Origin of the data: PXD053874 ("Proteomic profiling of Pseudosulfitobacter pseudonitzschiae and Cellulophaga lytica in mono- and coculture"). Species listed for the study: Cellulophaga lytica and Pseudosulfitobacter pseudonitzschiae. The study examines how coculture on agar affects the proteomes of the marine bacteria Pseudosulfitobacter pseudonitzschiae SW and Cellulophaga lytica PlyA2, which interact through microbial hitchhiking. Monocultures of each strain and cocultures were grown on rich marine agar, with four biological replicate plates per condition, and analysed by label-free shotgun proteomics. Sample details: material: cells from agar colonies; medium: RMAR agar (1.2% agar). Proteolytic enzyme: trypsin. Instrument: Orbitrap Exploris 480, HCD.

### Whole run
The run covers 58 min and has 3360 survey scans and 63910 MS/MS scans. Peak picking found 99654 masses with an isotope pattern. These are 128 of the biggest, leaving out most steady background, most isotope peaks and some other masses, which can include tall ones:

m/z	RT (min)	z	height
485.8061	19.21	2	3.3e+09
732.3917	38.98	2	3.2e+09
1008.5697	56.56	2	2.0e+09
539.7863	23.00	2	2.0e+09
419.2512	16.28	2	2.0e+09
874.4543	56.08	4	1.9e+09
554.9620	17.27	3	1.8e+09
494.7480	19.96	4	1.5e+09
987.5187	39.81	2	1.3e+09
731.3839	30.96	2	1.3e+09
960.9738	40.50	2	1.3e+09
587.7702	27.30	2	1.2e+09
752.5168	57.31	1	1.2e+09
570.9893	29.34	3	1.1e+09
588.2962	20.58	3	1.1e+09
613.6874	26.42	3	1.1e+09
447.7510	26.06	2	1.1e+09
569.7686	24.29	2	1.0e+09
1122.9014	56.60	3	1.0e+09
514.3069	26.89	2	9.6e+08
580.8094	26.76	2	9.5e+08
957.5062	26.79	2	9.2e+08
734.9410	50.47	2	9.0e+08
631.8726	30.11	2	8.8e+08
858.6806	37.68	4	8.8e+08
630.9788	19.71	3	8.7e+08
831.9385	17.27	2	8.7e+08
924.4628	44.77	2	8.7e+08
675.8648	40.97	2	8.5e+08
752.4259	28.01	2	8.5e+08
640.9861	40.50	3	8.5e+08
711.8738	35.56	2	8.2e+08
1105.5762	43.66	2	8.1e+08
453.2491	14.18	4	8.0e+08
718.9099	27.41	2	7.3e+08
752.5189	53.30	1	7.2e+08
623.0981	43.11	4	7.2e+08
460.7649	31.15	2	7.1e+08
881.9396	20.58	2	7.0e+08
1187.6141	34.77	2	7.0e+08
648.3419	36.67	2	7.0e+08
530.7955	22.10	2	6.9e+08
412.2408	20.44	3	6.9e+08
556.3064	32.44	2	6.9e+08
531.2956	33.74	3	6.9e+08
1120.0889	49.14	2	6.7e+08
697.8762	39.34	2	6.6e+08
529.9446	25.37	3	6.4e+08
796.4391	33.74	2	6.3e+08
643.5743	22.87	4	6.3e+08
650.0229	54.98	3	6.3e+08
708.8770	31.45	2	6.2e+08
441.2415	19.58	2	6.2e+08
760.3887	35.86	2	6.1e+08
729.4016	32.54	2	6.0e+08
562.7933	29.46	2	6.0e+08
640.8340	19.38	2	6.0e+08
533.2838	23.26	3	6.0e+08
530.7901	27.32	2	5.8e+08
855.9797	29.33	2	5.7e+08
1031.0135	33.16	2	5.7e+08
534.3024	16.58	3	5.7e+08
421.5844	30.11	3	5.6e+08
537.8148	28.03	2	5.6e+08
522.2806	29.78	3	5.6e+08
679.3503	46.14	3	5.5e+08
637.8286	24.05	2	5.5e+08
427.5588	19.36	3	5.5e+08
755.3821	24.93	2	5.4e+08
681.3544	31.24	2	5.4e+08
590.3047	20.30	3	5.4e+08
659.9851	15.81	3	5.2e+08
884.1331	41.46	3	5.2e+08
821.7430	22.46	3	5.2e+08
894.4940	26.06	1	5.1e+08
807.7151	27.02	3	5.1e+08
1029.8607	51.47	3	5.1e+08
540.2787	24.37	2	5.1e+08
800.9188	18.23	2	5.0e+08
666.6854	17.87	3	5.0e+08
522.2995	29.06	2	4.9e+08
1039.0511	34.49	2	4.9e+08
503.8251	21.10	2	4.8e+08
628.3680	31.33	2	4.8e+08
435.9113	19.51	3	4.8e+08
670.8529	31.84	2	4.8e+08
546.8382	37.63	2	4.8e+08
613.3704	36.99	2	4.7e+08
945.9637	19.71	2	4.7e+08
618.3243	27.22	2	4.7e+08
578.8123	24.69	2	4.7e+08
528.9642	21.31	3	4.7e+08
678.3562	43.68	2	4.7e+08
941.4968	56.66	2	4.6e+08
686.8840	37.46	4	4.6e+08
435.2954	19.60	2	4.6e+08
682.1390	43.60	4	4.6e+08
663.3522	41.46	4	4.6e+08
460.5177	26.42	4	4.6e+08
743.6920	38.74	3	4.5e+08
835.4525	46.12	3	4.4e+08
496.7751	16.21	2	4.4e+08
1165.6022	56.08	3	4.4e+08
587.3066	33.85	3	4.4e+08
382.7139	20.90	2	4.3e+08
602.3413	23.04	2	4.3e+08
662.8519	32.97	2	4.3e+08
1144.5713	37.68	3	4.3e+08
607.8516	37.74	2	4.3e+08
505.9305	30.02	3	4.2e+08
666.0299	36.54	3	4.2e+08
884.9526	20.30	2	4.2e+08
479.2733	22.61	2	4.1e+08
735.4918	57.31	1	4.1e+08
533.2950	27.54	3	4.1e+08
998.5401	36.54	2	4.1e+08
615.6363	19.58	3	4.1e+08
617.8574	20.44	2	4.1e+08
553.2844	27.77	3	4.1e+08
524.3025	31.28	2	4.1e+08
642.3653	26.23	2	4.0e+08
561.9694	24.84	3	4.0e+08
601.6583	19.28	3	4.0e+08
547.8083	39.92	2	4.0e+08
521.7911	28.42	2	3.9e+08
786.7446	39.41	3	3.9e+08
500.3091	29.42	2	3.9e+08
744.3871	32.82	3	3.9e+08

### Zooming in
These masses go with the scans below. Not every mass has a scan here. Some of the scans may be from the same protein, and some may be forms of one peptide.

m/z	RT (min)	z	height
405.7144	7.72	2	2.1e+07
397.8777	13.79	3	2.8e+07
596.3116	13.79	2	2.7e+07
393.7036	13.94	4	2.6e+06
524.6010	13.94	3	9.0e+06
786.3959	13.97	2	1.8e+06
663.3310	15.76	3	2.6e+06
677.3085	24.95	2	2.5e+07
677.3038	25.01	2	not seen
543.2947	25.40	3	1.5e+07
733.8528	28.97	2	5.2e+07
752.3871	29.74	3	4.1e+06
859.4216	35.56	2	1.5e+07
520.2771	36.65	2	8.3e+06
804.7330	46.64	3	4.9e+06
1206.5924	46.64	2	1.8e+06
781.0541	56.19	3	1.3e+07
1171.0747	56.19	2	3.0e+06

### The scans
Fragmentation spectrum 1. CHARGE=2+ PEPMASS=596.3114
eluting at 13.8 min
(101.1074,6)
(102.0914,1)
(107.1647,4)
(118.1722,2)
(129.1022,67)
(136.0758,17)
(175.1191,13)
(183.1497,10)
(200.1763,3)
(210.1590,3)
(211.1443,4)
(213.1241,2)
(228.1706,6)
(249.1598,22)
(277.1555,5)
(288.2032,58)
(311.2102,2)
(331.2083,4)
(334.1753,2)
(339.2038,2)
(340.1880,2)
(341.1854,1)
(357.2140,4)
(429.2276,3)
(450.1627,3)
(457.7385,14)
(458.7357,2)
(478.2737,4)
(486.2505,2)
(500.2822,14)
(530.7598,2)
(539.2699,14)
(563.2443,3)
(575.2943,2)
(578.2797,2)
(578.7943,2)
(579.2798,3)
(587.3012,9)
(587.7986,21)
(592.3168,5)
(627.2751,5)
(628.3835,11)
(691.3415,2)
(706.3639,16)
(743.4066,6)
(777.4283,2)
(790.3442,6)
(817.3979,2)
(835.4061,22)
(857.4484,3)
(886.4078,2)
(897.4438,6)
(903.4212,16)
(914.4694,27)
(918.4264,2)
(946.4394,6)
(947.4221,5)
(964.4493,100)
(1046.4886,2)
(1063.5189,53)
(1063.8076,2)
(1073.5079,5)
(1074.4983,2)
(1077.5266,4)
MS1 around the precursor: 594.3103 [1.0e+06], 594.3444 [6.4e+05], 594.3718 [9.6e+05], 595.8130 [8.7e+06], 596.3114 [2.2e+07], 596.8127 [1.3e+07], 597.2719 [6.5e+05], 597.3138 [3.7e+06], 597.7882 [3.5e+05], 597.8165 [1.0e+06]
Likeliest peptide: KVEENNFGVR
Conf.: 0.99
Annotation: 175.1191: y_1, 331.2083: y_3, 478.2737: y_4, 592.3168: y_5, 706.3639: y_6, 835.4061: y_7, 964.4493: y_8, 1063.5189: y_9, 228.1706: b_2, 357.2140: b_3, 486.2505: b_4, 918.4264: b_8, 575.2943: y_5-17, 817.3979: y_7-18, 946.4394: y_8-18, 947.4221: y_8-17, 1046.4886: y_9-17, 210.1590: b_2-18, 211.1443: b_2-17, 339.2038: b_3-18, 340.1880: b_3-17, 101.1074: a_1, 200.1763: a_2, 587.3012: precursor-18^2, 587.7986: precursor-17^2

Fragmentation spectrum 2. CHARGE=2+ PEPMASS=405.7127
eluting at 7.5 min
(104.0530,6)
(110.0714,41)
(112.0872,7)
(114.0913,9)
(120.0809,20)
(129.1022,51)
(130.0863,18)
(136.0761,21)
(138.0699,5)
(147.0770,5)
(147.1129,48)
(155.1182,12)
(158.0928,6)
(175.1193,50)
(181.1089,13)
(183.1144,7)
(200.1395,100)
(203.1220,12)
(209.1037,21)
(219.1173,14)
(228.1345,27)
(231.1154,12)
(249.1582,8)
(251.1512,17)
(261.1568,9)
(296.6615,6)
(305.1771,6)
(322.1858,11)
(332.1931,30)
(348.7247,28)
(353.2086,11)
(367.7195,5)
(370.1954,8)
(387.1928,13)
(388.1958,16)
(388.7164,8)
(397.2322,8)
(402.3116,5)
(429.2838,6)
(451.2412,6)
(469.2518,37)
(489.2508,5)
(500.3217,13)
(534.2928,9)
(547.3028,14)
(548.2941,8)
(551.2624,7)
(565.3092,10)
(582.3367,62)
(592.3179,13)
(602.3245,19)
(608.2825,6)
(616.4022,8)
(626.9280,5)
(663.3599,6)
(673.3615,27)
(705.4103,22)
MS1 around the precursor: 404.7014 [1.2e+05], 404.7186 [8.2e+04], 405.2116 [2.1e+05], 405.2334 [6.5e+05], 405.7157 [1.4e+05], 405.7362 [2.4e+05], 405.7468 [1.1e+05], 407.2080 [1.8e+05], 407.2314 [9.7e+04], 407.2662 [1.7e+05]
Likeliest peptide: HALQGER
Conf.: 0.50
Annotation: 175.1193: y_1, 602.3245: y_5, 673.3615: y_6, 209.1037: b_2, 322.1858: b_3, 158.0928: y_1-17, 181.1089: a_2, 110.0714: imm(H), 112.0872: imm(R-17)
Probably co-isolated: NIIHANK (2+, m/z 405.24): 147.1129: y_1, 228.1345: b_2, 261.1568: y_2, 332.1931: y_3, 469.2518: y_4, 582.3367: y_5, 663.3599: b_6

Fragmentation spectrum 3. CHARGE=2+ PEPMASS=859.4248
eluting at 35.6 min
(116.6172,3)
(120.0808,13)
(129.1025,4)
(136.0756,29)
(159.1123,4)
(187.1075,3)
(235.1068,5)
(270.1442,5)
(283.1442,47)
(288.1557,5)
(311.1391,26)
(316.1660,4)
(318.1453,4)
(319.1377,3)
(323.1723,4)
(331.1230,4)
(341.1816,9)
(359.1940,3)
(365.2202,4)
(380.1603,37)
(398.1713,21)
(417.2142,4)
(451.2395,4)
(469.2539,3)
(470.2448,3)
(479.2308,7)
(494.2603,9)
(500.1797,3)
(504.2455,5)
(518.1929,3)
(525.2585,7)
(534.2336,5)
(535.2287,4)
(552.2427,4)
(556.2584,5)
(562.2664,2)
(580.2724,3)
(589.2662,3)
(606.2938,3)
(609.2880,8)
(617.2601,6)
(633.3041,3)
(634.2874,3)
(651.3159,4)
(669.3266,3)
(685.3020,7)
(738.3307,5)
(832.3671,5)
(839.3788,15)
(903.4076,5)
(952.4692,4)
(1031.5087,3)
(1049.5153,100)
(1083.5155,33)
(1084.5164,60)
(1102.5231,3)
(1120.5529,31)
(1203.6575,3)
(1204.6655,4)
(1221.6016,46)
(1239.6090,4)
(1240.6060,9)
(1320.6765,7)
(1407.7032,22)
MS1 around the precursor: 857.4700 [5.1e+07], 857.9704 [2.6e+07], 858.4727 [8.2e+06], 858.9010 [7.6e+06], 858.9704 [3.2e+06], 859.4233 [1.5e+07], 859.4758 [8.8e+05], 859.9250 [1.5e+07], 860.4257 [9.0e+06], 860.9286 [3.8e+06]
Likeliest peptide: YFSVTAPITEDEFAK
Conf.: 0.99
Annotation: 365.2202: y_3, 494.2603: y_4, 609.2880: y_5, 738.3307: y_6, 839.3788: y_7, 952.4692: y_8, 1049.5153: y_9, 525.2585: y_9^2, 1120.5529: y_10, 1221.6016: y_11, 1320.6765: y_12, 1407.7032: y_13, 311.1391: b_2, 398.1713: b_3, 669.3266: b_6, 129.1025: y_1-18, 1031.5087: y_9-18, 380.1603: b_3-18, 479.2308: b_4-18, 580.2724: b_5-18, 651.3159: b_6-18, 283.1442: a_2, 159.1123: internal-SV-28, 187.1075: internal-SV, 235.1068: internal-FS, 270.1442: internal-TAP, 288.1557: internal-SVT, 359.1940: internal-SVTA, 556.2584: internal-PITED, 685.3020: internal-PITEDE, 120.0808: imm(F), 136.0756: imm(Y)

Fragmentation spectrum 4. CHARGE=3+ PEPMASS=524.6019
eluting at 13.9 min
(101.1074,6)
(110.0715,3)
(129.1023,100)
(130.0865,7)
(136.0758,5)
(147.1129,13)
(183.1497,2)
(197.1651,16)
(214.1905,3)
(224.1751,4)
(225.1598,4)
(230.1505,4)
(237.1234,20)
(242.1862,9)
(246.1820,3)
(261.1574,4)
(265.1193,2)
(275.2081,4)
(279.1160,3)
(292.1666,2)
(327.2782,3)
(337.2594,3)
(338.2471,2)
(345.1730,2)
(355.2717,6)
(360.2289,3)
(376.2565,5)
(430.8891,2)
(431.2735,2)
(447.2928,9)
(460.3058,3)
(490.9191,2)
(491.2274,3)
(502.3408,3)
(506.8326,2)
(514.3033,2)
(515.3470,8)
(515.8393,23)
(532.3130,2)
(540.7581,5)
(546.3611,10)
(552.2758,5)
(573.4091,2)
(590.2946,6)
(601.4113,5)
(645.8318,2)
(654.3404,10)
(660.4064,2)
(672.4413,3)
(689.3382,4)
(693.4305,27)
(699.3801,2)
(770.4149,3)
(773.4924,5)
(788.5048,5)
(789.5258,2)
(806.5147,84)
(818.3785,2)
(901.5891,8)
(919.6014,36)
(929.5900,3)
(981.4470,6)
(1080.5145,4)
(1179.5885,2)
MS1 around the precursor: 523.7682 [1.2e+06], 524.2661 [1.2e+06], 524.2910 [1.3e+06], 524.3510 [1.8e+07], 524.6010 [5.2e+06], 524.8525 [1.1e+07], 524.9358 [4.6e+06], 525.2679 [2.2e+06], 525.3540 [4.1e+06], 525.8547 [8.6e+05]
Likeliest peptide: TYKVVYEHYQNK
Conf.: 0.99
Annotation: 147.1129: y_1, 261.1574: y_2, 552.2758: y_4, 689.3382: y_5, 345.1730: y_5^2, 818.3785: y_6, 981.4470: y_7, 491.2274: y_7^2, 1080.5145: y_8, 540.7581: y_8^2, 1179.5885: y_9, 590.2946: y_9^2, 654.3404: y_10^2, 490.9191: y_11^3, 265.1193: b_2, 129.1023: y_1-18, 130.0865: y_1-17, 645.8318: y_10-17^2, 237.1234: a_2, 101.1074: imm(K), 110.0715: imm(H), 136.0758: imm(Y)
Probably co-isolated: KILFVATKK (2+, m/z 524.35): 242.1862: b_2, 275.2081: y_2, 355.2717: b_3, 376.2565: y_3, 447.2928: y_4, 502.3408: b_4, 546.3611: y_5, 601.4113: b_5, 672.4413: b_6, 693.4305: y_6, 773.4924: b_7, 806.5147: y_7, 901.5891: b_8, 919.6014: y_8

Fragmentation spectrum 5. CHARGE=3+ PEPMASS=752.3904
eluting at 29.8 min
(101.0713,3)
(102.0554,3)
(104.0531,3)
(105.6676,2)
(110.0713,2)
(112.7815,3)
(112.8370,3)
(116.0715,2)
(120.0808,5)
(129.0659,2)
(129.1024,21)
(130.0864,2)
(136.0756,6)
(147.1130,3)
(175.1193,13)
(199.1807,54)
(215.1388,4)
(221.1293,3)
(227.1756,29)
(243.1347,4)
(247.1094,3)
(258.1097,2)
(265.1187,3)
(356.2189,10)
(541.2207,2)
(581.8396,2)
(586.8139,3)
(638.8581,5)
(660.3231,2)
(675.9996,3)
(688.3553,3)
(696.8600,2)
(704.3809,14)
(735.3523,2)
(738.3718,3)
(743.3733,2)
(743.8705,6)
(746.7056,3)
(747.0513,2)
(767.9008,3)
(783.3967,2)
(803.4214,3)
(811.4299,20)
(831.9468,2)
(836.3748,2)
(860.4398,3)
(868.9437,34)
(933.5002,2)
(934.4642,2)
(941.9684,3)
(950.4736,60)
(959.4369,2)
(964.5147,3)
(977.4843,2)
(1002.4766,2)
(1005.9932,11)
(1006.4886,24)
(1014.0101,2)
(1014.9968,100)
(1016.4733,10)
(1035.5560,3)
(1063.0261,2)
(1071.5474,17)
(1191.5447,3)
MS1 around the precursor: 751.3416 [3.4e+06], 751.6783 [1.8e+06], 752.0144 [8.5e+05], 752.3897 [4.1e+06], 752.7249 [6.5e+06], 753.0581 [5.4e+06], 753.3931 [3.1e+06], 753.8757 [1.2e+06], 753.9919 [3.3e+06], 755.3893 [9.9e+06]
Likeliest peptide: LLEYDDVMNAQREVIYKR
Conf.: 0.99
Annotation: 175.1193: y_1, 581.8396: y_9^2, 638.8581: y_10^2, 704.3809: y_11^2, 811.4299: y_13^2, 868.9437: y_14^2, 950.4736: y_15^2, 1014.9968: y_16^2, 1071.5474: y_17^2, 227.1756: b_2, 356.2189: b_3, 941.9684: y_15-17^2, 1005.9932: y_16-18^2, 1006.4886: y_16-17^2, 1063.0261: y_17-17^2, 199.1807: a_2, 215.1388: internal-LE-28, 243.1347: internal-LE, 101.0713: imm(Q), 102.0554: imm(E), 104.0531: imm(M), 136.0756: imm(Y)

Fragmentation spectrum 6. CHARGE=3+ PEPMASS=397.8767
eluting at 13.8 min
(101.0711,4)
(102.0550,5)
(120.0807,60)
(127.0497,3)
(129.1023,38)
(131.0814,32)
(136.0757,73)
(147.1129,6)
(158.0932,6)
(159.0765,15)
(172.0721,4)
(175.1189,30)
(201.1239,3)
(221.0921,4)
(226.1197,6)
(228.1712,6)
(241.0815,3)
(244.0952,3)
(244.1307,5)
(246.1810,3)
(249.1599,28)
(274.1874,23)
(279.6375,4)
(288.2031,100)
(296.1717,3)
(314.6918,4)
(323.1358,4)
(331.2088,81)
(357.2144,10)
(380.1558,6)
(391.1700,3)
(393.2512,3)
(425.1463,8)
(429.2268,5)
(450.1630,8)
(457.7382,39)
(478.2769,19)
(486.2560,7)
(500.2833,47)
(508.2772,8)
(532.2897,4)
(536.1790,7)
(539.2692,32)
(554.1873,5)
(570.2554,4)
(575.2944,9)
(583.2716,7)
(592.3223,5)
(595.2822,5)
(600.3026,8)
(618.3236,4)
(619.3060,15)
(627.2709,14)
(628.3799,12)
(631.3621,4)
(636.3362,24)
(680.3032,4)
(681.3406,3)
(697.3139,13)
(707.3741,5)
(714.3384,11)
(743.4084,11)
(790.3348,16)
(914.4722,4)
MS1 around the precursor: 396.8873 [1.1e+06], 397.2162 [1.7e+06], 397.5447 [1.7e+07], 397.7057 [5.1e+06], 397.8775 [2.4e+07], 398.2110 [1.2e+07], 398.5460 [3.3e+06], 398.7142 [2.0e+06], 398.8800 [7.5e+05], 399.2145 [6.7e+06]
The same neutral mass as scan 1, at another charge and at about the same time. Shared peaks include scan 1's b_2, b_3, b_4, y_1, y_3, y_4 and y_5.
Likeliest peptide: KVEENNFGVR
Conf.: 0.99
Annotation: 175.1189: y_1, 274.1874: y_2, 331.2088: y_3, 478.2769: y_4, 592.3223: y_5, 228.1712: b_2, 357.2144: b_3, 486.2560: b_4, 600.3026: b_5, 714.3384: b_6, 158.0932: y_1-17, 575.2944: y_5-17, 583.2716: b_5-17, 697.3139: b_6-17, 102.0550: imm(E), 120.0807: imm(F)
Probably co-isolated: SAQDFVK (2+, m/z 397.71): 147.1129: y_1, 159.0765: b_2, 246.1810: y_2, 393.2512: y_3, 508.2772: y_4, 636.3362: y_5, 707.3741: y_6

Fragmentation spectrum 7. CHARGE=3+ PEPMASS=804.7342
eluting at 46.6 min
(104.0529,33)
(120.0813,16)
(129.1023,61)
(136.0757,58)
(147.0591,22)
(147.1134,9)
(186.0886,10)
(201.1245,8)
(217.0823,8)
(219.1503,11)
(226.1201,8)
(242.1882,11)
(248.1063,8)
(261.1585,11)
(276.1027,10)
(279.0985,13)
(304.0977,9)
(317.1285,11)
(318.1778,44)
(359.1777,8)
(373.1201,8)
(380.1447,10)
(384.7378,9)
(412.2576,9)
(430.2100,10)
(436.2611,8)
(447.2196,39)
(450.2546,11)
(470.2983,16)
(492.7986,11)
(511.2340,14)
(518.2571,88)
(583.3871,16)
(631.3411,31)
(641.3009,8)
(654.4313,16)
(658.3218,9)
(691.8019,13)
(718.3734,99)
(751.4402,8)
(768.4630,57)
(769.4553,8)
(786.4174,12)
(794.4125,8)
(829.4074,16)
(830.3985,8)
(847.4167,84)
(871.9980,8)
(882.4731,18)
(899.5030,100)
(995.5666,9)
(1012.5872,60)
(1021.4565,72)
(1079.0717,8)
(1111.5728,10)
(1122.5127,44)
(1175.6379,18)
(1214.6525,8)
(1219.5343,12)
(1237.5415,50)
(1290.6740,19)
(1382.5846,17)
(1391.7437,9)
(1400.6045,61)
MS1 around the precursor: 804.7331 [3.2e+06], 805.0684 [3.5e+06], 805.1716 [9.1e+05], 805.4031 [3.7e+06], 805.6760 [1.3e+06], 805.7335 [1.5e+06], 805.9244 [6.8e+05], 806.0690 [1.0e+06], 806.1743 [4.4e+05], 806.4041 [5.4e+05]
Likeliest peptide: LKLDIANMIYDTC[+71.0371]ESIAEGNK
Conf.: 0.90
Annotation: 147.1134: y_1, 261.1585: y_2, 318.1778: y_3, 447.2196: y_4, 518.2571: y_5, 631.3411: y_6, 718.3734: y_7, 847.4167: y_8, 1021.4565: y_9, 511.2340: y_9^2, 1122.5127: y_10, 1237.5415: y_11, 1400.6045: y_12, 242.1882: b_2, 470.2983: b_4, 583.3871: b_5, 768.4630: b_7, 384.7378: b_7^2, 899.5030: b_8, 450.2546: b_8^2, 1012.5872: b_9, 1175.6379: b_10, 1290.6740: b_11, 1391.7437: b_12, 129.1023: y_1-18, 829.4074: y_8-18, 830.3985: y_8-17, 1219.5343: y_11-18, 1382.5846: y_12-18, 691.8019: y_12-18^2, 751.4402: b_7-17, 882.4731: b_8-17, 995.5666: b_9-17, 186.0886: internal-AN, 201.1245: internal-SI, 217.0823: internal-DT, 248.1063: internal-TC[+71.0371]-28, 276.1027: internal-TC[+71.0371], 279.0985: internal-YD, 304.0977: internal-C[+71.0371]E, 317.1285: internal-ANM, 359.1777: internal-NMI, 380.1447: internal-YDT, 430.2100: internal-IANM, 104.0529: imm(M), 136.0757: imm(Y)

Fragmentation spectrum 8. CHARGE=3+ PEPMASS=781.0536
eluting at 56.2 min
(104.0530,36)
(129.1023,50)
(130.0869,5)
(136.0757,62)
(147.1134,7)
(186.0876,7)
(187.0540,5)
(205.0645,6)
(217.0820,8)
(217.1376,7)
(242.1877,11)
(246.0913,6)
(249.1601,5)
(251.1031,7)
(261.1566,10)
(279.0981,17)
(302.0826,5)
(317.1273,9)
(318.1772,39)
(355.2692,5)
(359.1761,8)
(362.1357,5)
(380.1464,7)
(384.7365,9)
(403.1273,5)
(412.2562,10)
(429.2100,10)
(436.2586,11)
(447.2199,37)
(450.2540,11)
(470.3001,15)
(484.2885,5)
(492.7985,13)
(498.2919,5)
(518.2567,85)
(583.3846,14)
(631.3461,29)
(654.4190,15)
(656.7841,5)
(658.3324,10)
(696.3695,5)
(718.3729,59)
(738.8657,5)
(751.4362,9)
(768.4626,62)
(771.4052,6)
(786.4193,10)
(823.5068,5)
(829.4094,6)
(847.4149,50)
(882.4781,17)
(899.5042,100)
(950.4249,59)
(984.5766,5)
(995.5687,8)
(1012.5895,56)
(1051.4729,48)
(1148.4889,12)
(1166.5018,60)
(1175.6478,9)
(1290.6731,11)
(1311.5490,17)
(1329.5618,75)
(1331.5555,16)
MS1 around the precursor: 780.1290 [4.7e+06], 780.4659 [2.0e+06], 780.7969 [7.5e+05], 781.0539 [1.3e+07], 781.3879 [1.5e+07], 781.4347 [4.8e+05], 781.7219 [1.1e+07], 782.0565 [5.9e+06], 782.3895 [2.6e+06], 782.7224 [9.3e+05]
Against scan 7, this peptide measures about 71.04 Da lighter. Recurring here: scan 7's y_1, y_2, y_3, y_4, y_5, y_6, y_7 and y_8. Moved by the same mass: that scan's y_9 to 950.4249, y_10 to 1051.4729, y_11 to 1166.5018, y_12 to 1329.5618.
Likeliest peptide: LKLDIANMIYDTCESIAEGNK
Conf.: 0.90
Annotation: 147.1134: y_1, 261.1566: y_2, 318.1772: y_3, 447.2199: y_4, 518.2567: y_5, 631.3461: y_6, 718.3729: y_7, 847.4149: y_8, 950.4249: y_9, 1051.4729: y_10, 1166.5018: y_11, 1329.5618: y_12, 242.1877: b_2, 355.2692: b_3, 470.3001: b_4, 583.3846: b_5, 654.4190: b_6, 768.4626: b_7, 384.7365: b_7^2, 899.5042: b_8, 450.2540: b_8^2, 1012.5895: b_9, 1175.6478: b_10, 1290.6731: b_11, 696.3695: b_12^2, 129.1023: y_1-18, 130.0869: y_1-17, 429.2100: y_4-18, 829.4094: y_8-18, 1148.4889: y_11-18, 1311.5490: y_12-18, 751.4362: b_7-17, 882.4781: b_8-17, 995.5687: b_9-17, 738.8657: b_13-18^2, 186.0876: internal-AN, 187.0540: internal-TC-18, 205.0645: internal-TC, 217.0820: internal-DT, 246.0913: internal-NM, 251.1031: internal-YD-28, 279.0981: internal-YD, 317.1273: internal-ANM, 359.1761: internal-NMI, 362.1357: internal-YDT-18, 380.1464: internal-YDT, 104.0530: imm(M), 136.0757: imm(Y)

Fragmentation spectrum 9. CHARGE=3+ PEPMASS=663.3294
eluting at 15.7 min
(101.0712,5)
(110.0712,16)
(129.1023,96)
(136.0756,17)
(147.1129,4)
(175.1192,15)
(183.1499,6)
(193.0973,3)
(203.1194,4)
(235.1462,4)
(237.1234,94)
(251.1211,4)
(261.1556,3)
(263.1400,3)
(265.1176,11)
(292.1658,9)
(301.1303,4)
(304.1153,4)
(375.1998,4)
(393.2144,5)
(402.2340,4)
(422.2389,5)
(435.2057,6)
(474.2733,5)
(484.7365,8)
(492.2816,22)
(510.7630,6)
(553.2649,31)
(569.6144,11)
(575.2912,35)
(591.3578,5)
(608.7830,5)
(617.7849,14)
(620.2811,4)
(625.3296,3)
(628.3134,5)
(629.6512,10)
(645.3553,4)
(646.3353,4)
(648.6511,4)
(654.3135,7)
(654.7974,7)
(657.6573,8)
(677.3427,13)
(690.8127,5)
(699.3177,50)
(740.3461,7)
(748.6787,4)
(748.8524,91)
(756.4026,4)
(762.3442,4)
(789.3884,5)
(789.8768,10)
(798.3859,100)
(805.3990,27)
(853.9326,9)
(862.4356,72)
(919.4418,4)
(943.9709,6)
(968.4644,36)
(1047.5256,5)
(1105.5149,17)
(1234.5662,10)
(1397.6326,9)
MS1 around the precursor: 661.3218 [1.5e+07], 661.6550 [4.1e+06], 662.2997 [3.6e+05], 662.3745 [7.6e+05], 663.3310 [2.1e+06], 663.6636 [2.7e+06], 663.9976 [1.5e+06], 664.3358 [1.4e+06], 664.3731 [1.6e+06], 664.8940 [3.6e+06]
Compared with scan 4, this peptide measures about 416.18 Da heavier. The peaks in common include that scan's b_2. Shifted by that mass, divided by the ion's charge: that scan's y_2 to 677.3427 (y_5 here), y_4 to 968.4644 (y_7 here), y_5 to 1105.5149 (y_8 here), y_5^2 to 553.2649 (y_8^2 here), y_6 to 1234.5662 (y_9 here).
Likeliest peptide: TYKVVYEHYQNKMER
Conf.: 0.99
Annotation: 175.1192: y_1, 435.2057: y_3, 677.3427: y_5, 805.3990: y_6, 968.4644: y_7, 484.7365: y_7^2, 1105.5149: y_8, 553.2649: y_8^2, 1234.5662: y_9, 617.7849: y_9^2, 1397.6326: y_10, 699.3177: y_10^2, 748.8524: y_11^2, 798.3859: y_12^2, 862.4356: y_13^2, 575.2912: y_13^3, 943.9709: y_14^2, 629.6512: y_14^3, 265.1176: b_2, 393.2144: b_3, 492.2816: b_4, 591.3578: b_5, 510.7630: b_8^2, 608.7830: y_9-18^2, 690.8127: y_10-17^2, 740.3461: y_11-17^2, 789.3884: y_12-18^2, 789.8768: y_12-17^2, 375.1998: b_3-18, 474.2733: b_4-18, 237.1234: a_2, 657.6573: precursor-17^3, 235.1462: internal-VY-28, 263.1400: internal-VY, 292.1658: internal-YK, 301.1303: internal-HY, 101.0712: imm(Q), 110.0712: imm(H), 136.0756: imm(Y)

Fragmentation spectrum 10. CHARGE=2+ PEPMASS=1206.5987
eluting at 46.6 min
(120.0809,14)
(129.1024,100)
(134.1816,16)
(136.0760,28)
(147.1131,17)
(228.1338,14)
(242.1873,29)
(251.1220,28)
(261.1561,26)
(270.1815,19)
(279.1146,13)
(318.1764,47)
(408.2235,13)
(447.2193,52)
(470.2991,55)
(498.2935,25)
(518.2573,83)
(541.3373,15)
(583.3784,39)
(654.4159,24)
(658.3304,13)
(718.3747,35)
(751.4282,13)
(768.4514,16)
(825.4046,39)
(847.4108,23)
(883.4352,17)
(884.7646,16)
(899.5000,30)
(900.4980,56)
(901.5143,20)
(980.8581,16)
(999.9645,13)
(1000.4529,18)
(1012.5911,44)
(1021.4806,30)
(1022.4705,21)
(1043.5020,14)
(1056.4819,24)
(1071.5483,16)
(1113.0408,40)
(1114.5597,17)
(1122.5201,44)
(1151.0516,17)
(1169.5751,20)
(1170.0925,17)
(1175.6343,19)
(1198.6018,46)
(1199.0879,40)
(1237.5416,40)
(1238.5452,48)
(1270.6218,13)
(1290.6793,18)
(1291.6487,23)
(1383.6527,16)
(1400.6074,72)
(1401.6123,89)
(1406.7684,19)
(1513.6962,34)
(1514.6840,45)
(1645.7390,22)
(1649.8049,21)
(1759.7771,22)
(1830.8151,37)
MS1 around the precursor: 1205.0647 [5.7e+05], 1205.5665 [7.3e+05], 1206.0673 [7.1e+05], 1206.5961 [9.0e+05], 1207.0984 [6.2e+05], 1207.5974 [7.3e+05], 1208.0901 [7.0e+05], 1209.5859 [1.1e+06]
The same neutral mass as scan 7, at another charge and at about the same time. Recurring here: scan 7's y_3, y_4, y_5, y_7, y_8, y_10, y_11 and y_12.
Likeliest peptide: LKLDIANMIYDTC[+71.0371]ESIAEGNK
Conf.: 0.90
Annotation: 147.1131: y_1, 261.1561: y_2, 318.1764: y_3, 447.2193: y_4, 518.2573: y_5, 718.3747: y_7, 847.4108: y_8, 1021.4806: y_9, 1122.5201: y_10, 1237.5416: y_11, 1400.6074: y_12, 1513.6962: y_13, 242.1873: b_2, 470.2991: b_4, 583.3784: b_5, 654.4159: b_6, 768.4514: b_7, 899.5000: b_8, 1012.5911: b_9, 1175.6343: b_10, 1290.6793: b_11, 129.1024: y_1-18, 751.4282: b_7-17, 136.0760: imm(Y), 1238.5452: y_11 iso1, 1401.6123: y_12 iso1

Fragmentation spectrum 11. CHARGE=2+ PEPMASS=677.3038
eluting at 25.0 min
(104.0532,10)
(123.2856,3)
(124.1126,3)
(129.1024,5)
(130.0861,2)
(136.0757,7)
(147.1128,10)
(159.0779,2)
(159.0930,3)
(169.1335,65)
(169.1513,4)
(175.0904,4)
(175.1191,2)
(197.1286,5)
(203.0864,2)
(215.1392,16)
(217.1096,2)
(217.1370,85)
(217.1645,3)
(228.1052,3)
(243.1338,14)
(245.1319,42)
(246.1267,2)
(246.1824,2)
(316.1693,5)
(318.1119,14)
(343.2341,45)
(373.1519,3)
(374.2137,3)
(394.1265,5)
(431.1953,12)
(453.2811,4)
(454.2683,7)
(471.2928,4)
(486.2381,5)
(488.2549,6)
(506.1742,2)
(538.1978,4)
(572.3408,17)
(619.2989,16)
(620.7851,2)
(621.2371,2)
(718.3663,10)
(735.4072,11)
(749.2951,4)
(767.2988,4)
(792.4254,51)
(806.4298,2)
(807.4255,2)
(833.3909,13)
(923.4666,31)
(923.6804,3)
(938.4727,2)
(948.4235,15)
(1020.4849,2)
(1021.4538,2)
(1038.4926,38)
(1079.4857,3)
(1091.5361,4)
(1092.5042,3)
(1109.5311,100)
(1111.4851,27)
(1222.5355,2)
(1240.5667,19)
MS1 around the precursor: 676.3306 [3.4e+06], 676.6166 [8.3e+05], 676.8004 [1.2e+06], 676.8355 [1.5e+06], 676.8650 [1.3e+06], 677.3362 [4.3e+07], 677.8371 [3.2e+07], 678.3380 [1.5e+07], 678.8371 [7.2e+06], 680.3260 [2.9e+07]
Likeliest peptide: LEYDDVMNAQR
Conf.: 0.90
Annotation: 175.1191: y_1, 374.2137: y_3, 488.2549: y_4, 619.2989: y_5, 718.3663: y_6, 833.3909: y_7, 948.4235: y_8, 1111.4851: y_9, 243.1338: b_2, 215.1392: a_2, 104.0532: imm(M), 136.0757: imm(Y)

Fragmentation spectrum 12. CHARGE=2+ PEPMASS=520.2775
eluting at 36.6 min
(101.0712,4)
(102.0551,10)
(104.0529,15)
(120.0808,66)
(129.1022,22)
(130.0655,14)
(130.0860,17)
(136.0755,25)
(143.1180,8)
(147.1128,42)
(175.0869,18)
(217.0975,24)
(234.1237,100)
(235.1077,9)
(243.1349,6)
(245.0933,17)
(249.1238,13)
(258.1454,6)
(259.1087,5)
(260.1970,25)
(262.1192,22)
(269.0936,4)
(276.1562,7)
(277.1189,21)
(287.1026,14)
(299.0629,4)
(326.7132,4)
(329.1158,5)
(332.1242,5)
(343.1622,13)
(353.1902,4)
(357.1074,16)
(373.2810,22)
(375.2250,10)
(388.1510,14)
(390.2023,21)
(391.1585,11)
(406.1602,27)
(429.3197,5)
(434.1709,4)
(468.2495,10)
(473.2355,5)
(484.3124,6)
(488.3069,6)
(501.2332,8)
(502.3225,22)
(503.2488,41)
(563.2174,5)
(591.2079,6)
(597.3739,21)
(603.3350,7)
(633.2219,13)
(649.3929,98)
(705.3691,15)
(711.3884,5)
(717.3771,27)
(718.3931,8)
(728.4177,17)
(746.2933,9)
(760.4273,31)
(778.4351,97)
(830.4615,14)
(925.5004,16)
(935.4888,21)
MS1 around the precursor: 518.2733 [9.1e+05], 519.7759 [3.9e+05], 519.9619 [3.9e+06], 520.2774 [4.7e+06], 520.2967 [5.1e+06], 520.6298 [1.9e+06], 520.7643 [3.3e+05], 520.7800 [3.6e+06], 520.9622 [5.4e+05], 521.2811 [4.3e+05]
Likeliest peptide: NFEFELIK
Conf.: 0.99
Annotation: 147.1128: y_1, 260.1970: y_2, 373.2810: y_3, 502.3225: y_4, 649.3929: y_5, 778.4351: y_6, 925.5004: y_7, 262.1192: b_2, 391.1585: b_3, 129.1022: y_1-18, 130.0860: y_1-17, 484.3124: y_4-18, 760.4273: y_6-18, 245.0933: b_2-17, 234.1237: a_2, 243.1349: internal-EL, 249.1238: internal-FE-28, 259.1087: internal-FE-18, 277.1189: internal-FE, 388.1510: internal-EFE-18, 390.2023: internal-FEL, 406.1602: internal-EFE, 102.0551: imm(E), 120.0808: imm(F)
Probably co-isolated: KLGLQGMINDLVEK (3+, m/z 519.96): 276.1562: y_2, 375.2250: y_3, 488.3069: y_4, 597.3739: b_6, 603.3350: y_5, 717.3771: y_6, 728.4177: b_7, 830.4615: y_7

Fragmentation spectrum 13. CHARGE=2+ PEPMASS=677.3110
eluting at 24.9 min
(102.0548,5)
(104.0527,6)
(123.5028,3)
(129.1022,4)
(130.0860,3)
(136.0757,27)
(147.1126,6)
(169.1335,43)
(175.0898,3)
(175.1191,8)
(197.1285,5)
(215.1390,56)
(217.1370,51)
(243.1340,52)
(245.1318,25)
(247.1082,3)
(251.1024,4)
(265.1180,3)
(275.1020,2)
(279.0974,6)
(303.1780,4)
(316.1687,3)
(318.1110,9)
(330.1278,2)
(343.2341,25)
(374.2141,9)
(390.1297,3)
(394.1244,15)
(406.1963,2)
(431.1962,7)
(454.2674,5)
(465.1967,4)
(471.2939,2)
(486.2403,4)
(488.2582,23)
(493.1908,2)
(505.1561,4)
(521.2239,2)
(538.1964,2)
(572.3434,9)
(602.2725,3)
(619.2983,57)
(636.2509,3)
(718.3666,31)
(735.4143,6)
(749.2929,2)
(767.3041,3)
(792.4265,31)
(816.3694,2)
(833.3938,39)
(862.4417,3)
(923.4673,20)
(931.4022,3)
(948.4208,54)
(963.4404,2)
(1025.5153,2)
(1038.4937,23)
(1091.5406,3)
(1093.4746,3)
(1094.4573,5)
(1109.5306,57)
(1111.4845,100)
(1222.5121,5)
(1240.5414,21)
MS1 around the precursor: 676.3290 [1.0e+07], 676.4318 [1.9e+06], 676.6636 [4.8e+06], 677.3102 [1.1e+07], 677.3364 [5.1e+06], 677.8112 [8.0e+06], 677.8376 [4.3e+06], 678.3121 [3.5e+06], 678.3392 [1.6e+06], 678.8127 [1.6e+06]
Same precursor as scan 11 and at about the same time. Recurring here: that scan's y_1, y_3, y_4, y_5, y_6, y_7, y_8 and y_9.
Likeliest peptide: LEYDDVMNAQR
Conf.: 0.99
Annotation: 175.1191: y_1, 303.1780: y_2, 374.2141: y_3, 488.2582: y_4, 619.2983: y_5, 718.3666: y_6, 833.3938: y_7, 948.4208: y_8, 1111.4845: y_9, 243.1340: b_2, 406.1963: b_3, 521.2239: b_4, 636.2509: b_5, 602.2725: y_5-17, 816.3694: y_7-17, 931.4022: y_8-17, 1093.4746: y_9-18, 1094.4573: y_9-17, 1222.5121: y_10-18, 215.1390: a_2, 251.1024: internal-YD-28, 279.0974: internal-YD, 330.1278: internal-DDV, 394.1244: internal-YDD, 493.1908: internal-YDDV, 102.0548: imm(E), 104.0527: imm(M), 136.0757: imm(Y)

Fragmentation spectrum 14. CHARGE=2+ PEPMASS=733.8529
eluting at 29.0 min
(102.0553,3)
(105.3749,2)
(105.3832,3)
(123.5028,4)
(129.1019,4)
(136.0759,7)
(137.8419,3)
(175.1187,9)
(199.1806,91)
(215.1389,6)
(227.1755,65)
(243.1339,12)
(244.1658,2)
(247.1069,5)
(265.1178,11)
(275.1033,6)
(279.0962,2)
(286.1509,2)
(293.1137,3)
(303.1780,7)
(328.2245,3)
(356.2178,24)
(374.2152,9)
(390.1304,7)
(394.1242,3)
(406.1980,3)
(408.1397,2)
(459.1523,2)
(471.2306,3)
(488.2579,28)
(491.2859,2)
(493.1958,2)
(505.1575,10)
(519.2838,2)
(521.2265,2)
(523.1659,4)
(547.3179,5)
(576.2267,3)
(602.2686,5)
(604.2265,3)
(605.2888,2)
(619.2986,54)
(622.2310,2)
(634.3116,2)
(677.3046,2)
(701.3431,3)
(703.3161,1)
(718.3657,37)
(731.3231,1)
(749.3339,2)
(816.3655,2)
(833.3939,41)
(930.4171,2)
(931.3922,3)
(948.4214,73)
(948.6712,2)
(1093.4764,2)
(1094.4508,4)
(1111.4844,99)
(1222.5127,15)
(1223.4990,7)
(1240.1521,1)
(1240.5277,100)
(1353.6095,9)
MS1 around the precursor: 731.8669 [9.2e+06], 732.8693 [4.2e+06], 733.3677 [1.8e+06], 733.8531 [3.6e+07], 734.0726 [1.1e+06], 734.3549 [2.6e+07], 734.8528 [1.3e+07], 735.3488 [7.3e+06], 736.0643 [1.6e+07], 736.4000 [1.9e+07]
Against scan 13, the neutral mass is about 113.08 Da heavier. The peaks in common include scan 13's y_2, y_3, y_4, y_5, y_6, y_7, y_8 and y_9. Moved by the same mass: scan 13's b_2 to 356.2178 (b_3 here), b_3 to 519.2838 (b_4 here), b_4 to 634.3116 (b_5 here), b_5 to 749.3339 (b_6 here).
Likeliest peptide: LLEYDDVMNAQR
Conf.: 0.99
Annotation: 175.1187: y_1, 303.1780: y_2, 374.2152: y_3, 488.2579: y_4, 619.2986: y_5, 718.3657: y_6, 833.3939: y_7, 948.4214: y_8, 1111.4844: y_9, 1240.5277: y_10, 1353.6095: y_11, 677.3046: y_11^2, 227.1755: b_2, 356.2178: b_3, 519.2838: b_4, 634.3116: b_5, 749.3339: b_6, 286.1509: y_2-17, 471.2306: y_4-17, 602.2686: y_5-17, 701.3431: y_6-17, 816.3655: y_7-17, 930.4171: y_8-18, 931.3922: y_8-17, 1094.4508: y_9-17, 1222.5127: y_10-18, 1223.4990: y_10-17, 731.3231: b_6-18, 199.1806: a_2, 328.2245: a_3, 491.2859: a_4, 215.1389: internal-LE-28, 243.1339: internal-LE, 265.1178: internal-EY-28, 275.1033: internal-EY-18, 279.0962: internal-YD, 293.1137: internal-EY, 390.1304: internal-EYD-18, 394.1242: internal-YDD, 406.1980: internal-LEY, 408.1397: internal-EYD, 493.1958: internal-YDDV, 521.2265: internal-LEYD, 523.1659: internal-EYDD, 102.0553: imm(E), 136.0759: imm(Y)

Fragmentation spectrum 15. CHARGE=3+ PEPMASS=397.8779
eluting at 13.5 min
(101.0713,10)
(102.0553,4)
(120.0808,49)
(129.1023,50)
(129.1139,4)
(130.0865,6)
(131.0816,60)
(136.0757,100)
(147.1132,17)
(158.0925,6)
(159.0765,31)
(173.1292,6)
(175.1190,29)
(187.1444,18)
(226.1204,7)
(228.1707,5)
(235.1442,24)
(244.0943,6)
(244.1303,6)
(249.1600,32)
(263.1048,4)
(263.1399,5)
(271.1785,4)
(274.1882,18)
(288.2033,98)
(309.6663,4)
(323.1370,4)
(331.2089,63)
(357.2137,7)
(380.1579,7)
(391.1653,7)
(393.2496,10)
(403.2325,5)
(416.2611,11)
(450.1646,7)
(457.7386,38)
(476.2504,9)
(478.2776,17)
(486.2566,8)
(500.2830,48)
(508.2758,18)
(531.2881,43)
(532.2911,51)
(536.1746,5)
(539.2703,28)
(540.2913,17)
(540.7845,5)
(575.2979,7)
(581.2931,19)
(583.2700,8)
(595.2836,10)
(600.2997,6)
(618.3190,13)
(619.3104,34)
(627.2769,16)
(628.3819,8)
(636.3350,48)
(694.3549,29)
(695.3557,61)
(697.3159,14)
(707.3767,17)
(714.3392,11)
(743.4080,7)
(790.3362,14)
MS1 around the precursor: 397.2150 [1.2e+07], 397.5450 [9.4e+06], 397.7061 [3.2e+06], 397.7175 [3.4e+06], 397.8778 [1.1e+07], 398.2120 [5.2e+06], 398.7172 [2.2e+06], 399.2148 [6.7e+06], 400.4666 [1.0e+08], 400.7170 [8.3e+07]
The same precursor as scan 6 and at about the same time. The peaks in common include that scan's b_3, b_4, b_5, b_6, y_1, y_2, y_3 and y_4.
Likeliest peptide: KVEENNFGVR
Conf.: 0.99
Annotation: 175.1190: y_1, 274.1882: y_2, 331.2089: y_3, 478.2776: y_4, 228.1707: b_2, 357.2137: b_3, 486.2566: b_4, 600.2997: b_5, 714.3392: b_6, 158.0925: y_1-17, 575.2979: y_5-17, 583.2700: b_5-17, 697.3159: b_6-17, 102.0553: imm(E), 120.0808: imm(F), 129.1139: imm(R)
Probably co-isolated: SAQDFVK (2+, m/z 397.71): 147.1132: y_1, 159.0765: b_2, 393.2496: y_3, 508.2758: y_4, 636.3350: y_5, 707.3767: y_6

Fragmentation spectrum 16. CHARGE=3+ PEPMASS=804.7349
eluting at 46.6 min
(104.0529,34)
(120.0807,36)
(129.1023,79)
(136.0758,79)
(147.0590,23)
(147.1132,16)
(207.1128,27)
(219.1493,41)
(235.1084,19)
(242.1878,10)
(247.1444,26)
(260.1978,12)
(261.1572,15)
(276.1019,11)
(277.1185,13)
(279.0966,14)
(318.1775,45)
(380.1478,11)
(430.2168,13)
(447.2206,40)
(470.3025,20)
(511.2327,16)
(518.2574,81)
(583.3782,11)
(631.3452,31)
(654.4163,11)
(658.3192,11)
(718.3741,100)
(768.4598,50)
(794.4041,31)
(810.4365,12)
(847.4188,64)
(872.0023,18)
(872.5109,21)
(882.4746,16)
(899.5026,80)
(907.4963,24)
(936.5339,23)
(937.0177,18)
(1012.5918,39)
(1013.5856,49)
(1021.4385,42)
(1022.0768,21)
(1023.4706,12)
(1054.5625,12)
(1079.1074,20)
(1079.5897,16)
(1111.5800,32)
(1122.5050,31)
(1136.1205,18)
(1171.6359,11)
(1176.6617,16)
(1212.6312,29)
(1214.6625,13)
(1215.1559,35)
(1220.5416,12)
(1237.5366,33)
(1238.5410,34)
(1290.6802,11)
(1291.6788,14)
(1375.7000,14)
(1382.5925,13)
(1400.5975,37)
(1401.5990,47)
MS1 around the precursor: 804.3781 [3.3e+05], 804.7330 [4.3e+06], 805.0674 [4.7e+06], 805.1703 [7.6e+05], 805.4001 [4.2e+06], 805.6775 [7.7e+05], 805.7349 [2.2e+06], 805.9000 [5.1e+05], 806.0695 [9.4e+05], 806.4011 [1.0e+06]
Same neutral mass as scan 10, in a different charge state and at about the same time. Shared peaks include that scan's y_3, y_4, y_5, y_7, y_8, y_10, y_11 and y_12.
Likeliest peptide: LKLDIANMIYDTC[+71.0371]ESIAEGNK
Conf.: 0.90
Annotation: 147.1132: y_1, 261.1572: y_2, 318.1775: y_3, 447.2206: y_4, 518.2574: y_5, 631.3452: y_6, 718.3741: y_7, 847.4188: y_8, 511.2327: y_9^2, 1122.5050: y_10, 1237.5366: y_11, 1400.5975: y_12, 242.1878: b_2, 470.3025: b_4, 583.3782: b_5, 654.4163: b_6, 768.4598: b_7, 899.5026: b_8, 1012.5918: b_9, 1290.6802: b_11, 129.1023: y_1-18, 1382.5925: y_12-18, 882.4746: b_8-17, 276.1019: internal-TC[+71.0371], 279.0966: internal-YD, 380.1478: internal-YDT, 104.0529: imm(M), 136.0758: imm(Y), 1238.5410: y_11 iso1, 1291.6788: b_11 iso1, 1401.5990: y_12 iso1

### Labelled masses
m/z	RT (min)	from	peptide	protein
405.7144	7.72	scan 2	HALQGER (uncertain)	secA, if the peptide is right
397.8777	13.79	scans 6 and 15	KVEENNFGVR	secA
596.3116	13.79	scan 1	KVEENNFGVR	secA
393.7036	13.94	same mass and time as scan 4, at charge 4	TYKVVYEHYQNK	secA
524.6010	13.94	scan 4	TYKVVYEHYQNK	secA
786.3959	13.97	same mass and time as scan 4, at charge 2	TYKVVYEHYQNK	secA
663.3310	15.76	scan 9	TYKVVYEHYQNKMER	secA
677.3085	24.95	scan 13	LEYDDVMNAQR	secA
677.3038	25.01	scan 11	LEYDDVMNAQR	secA
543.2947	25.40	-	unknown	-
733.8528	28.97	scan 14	LLEYDDVMNAQR	secA
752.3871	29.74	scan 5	LLEYDDVMNAQREVIYKR	secA
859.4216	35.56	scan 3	YFSVTAPITEDEFAK	secA
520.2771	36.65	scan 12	NFEFELIK	secA
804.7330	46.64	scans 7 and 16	LKLDIANMIYDTC[+71.0371]ESIAEGNK	secA
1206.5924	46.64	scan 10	LKLDIANMIYDTC[+71.0371]ESIAEGNK	secA
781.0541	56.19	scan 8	LKLDIANMIYDTCESIAEGNK	secA
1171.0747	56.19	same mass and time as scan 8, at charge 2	LKLDIANMIYDTCESIAEGNK	secA

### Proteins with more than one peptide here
- Scans 1, 3, 4, 5, 6, 7, 8, 9, 10, 11, 12, 13, 14, 15 and 16: 9 peptides of Protein translocase subunit SecA (secA, F0RFD6). These scans cover residues 784-793, 796-813, 823-843, 850-872 and 882-896 of its 1120 residues. Scan 2 may belong here too.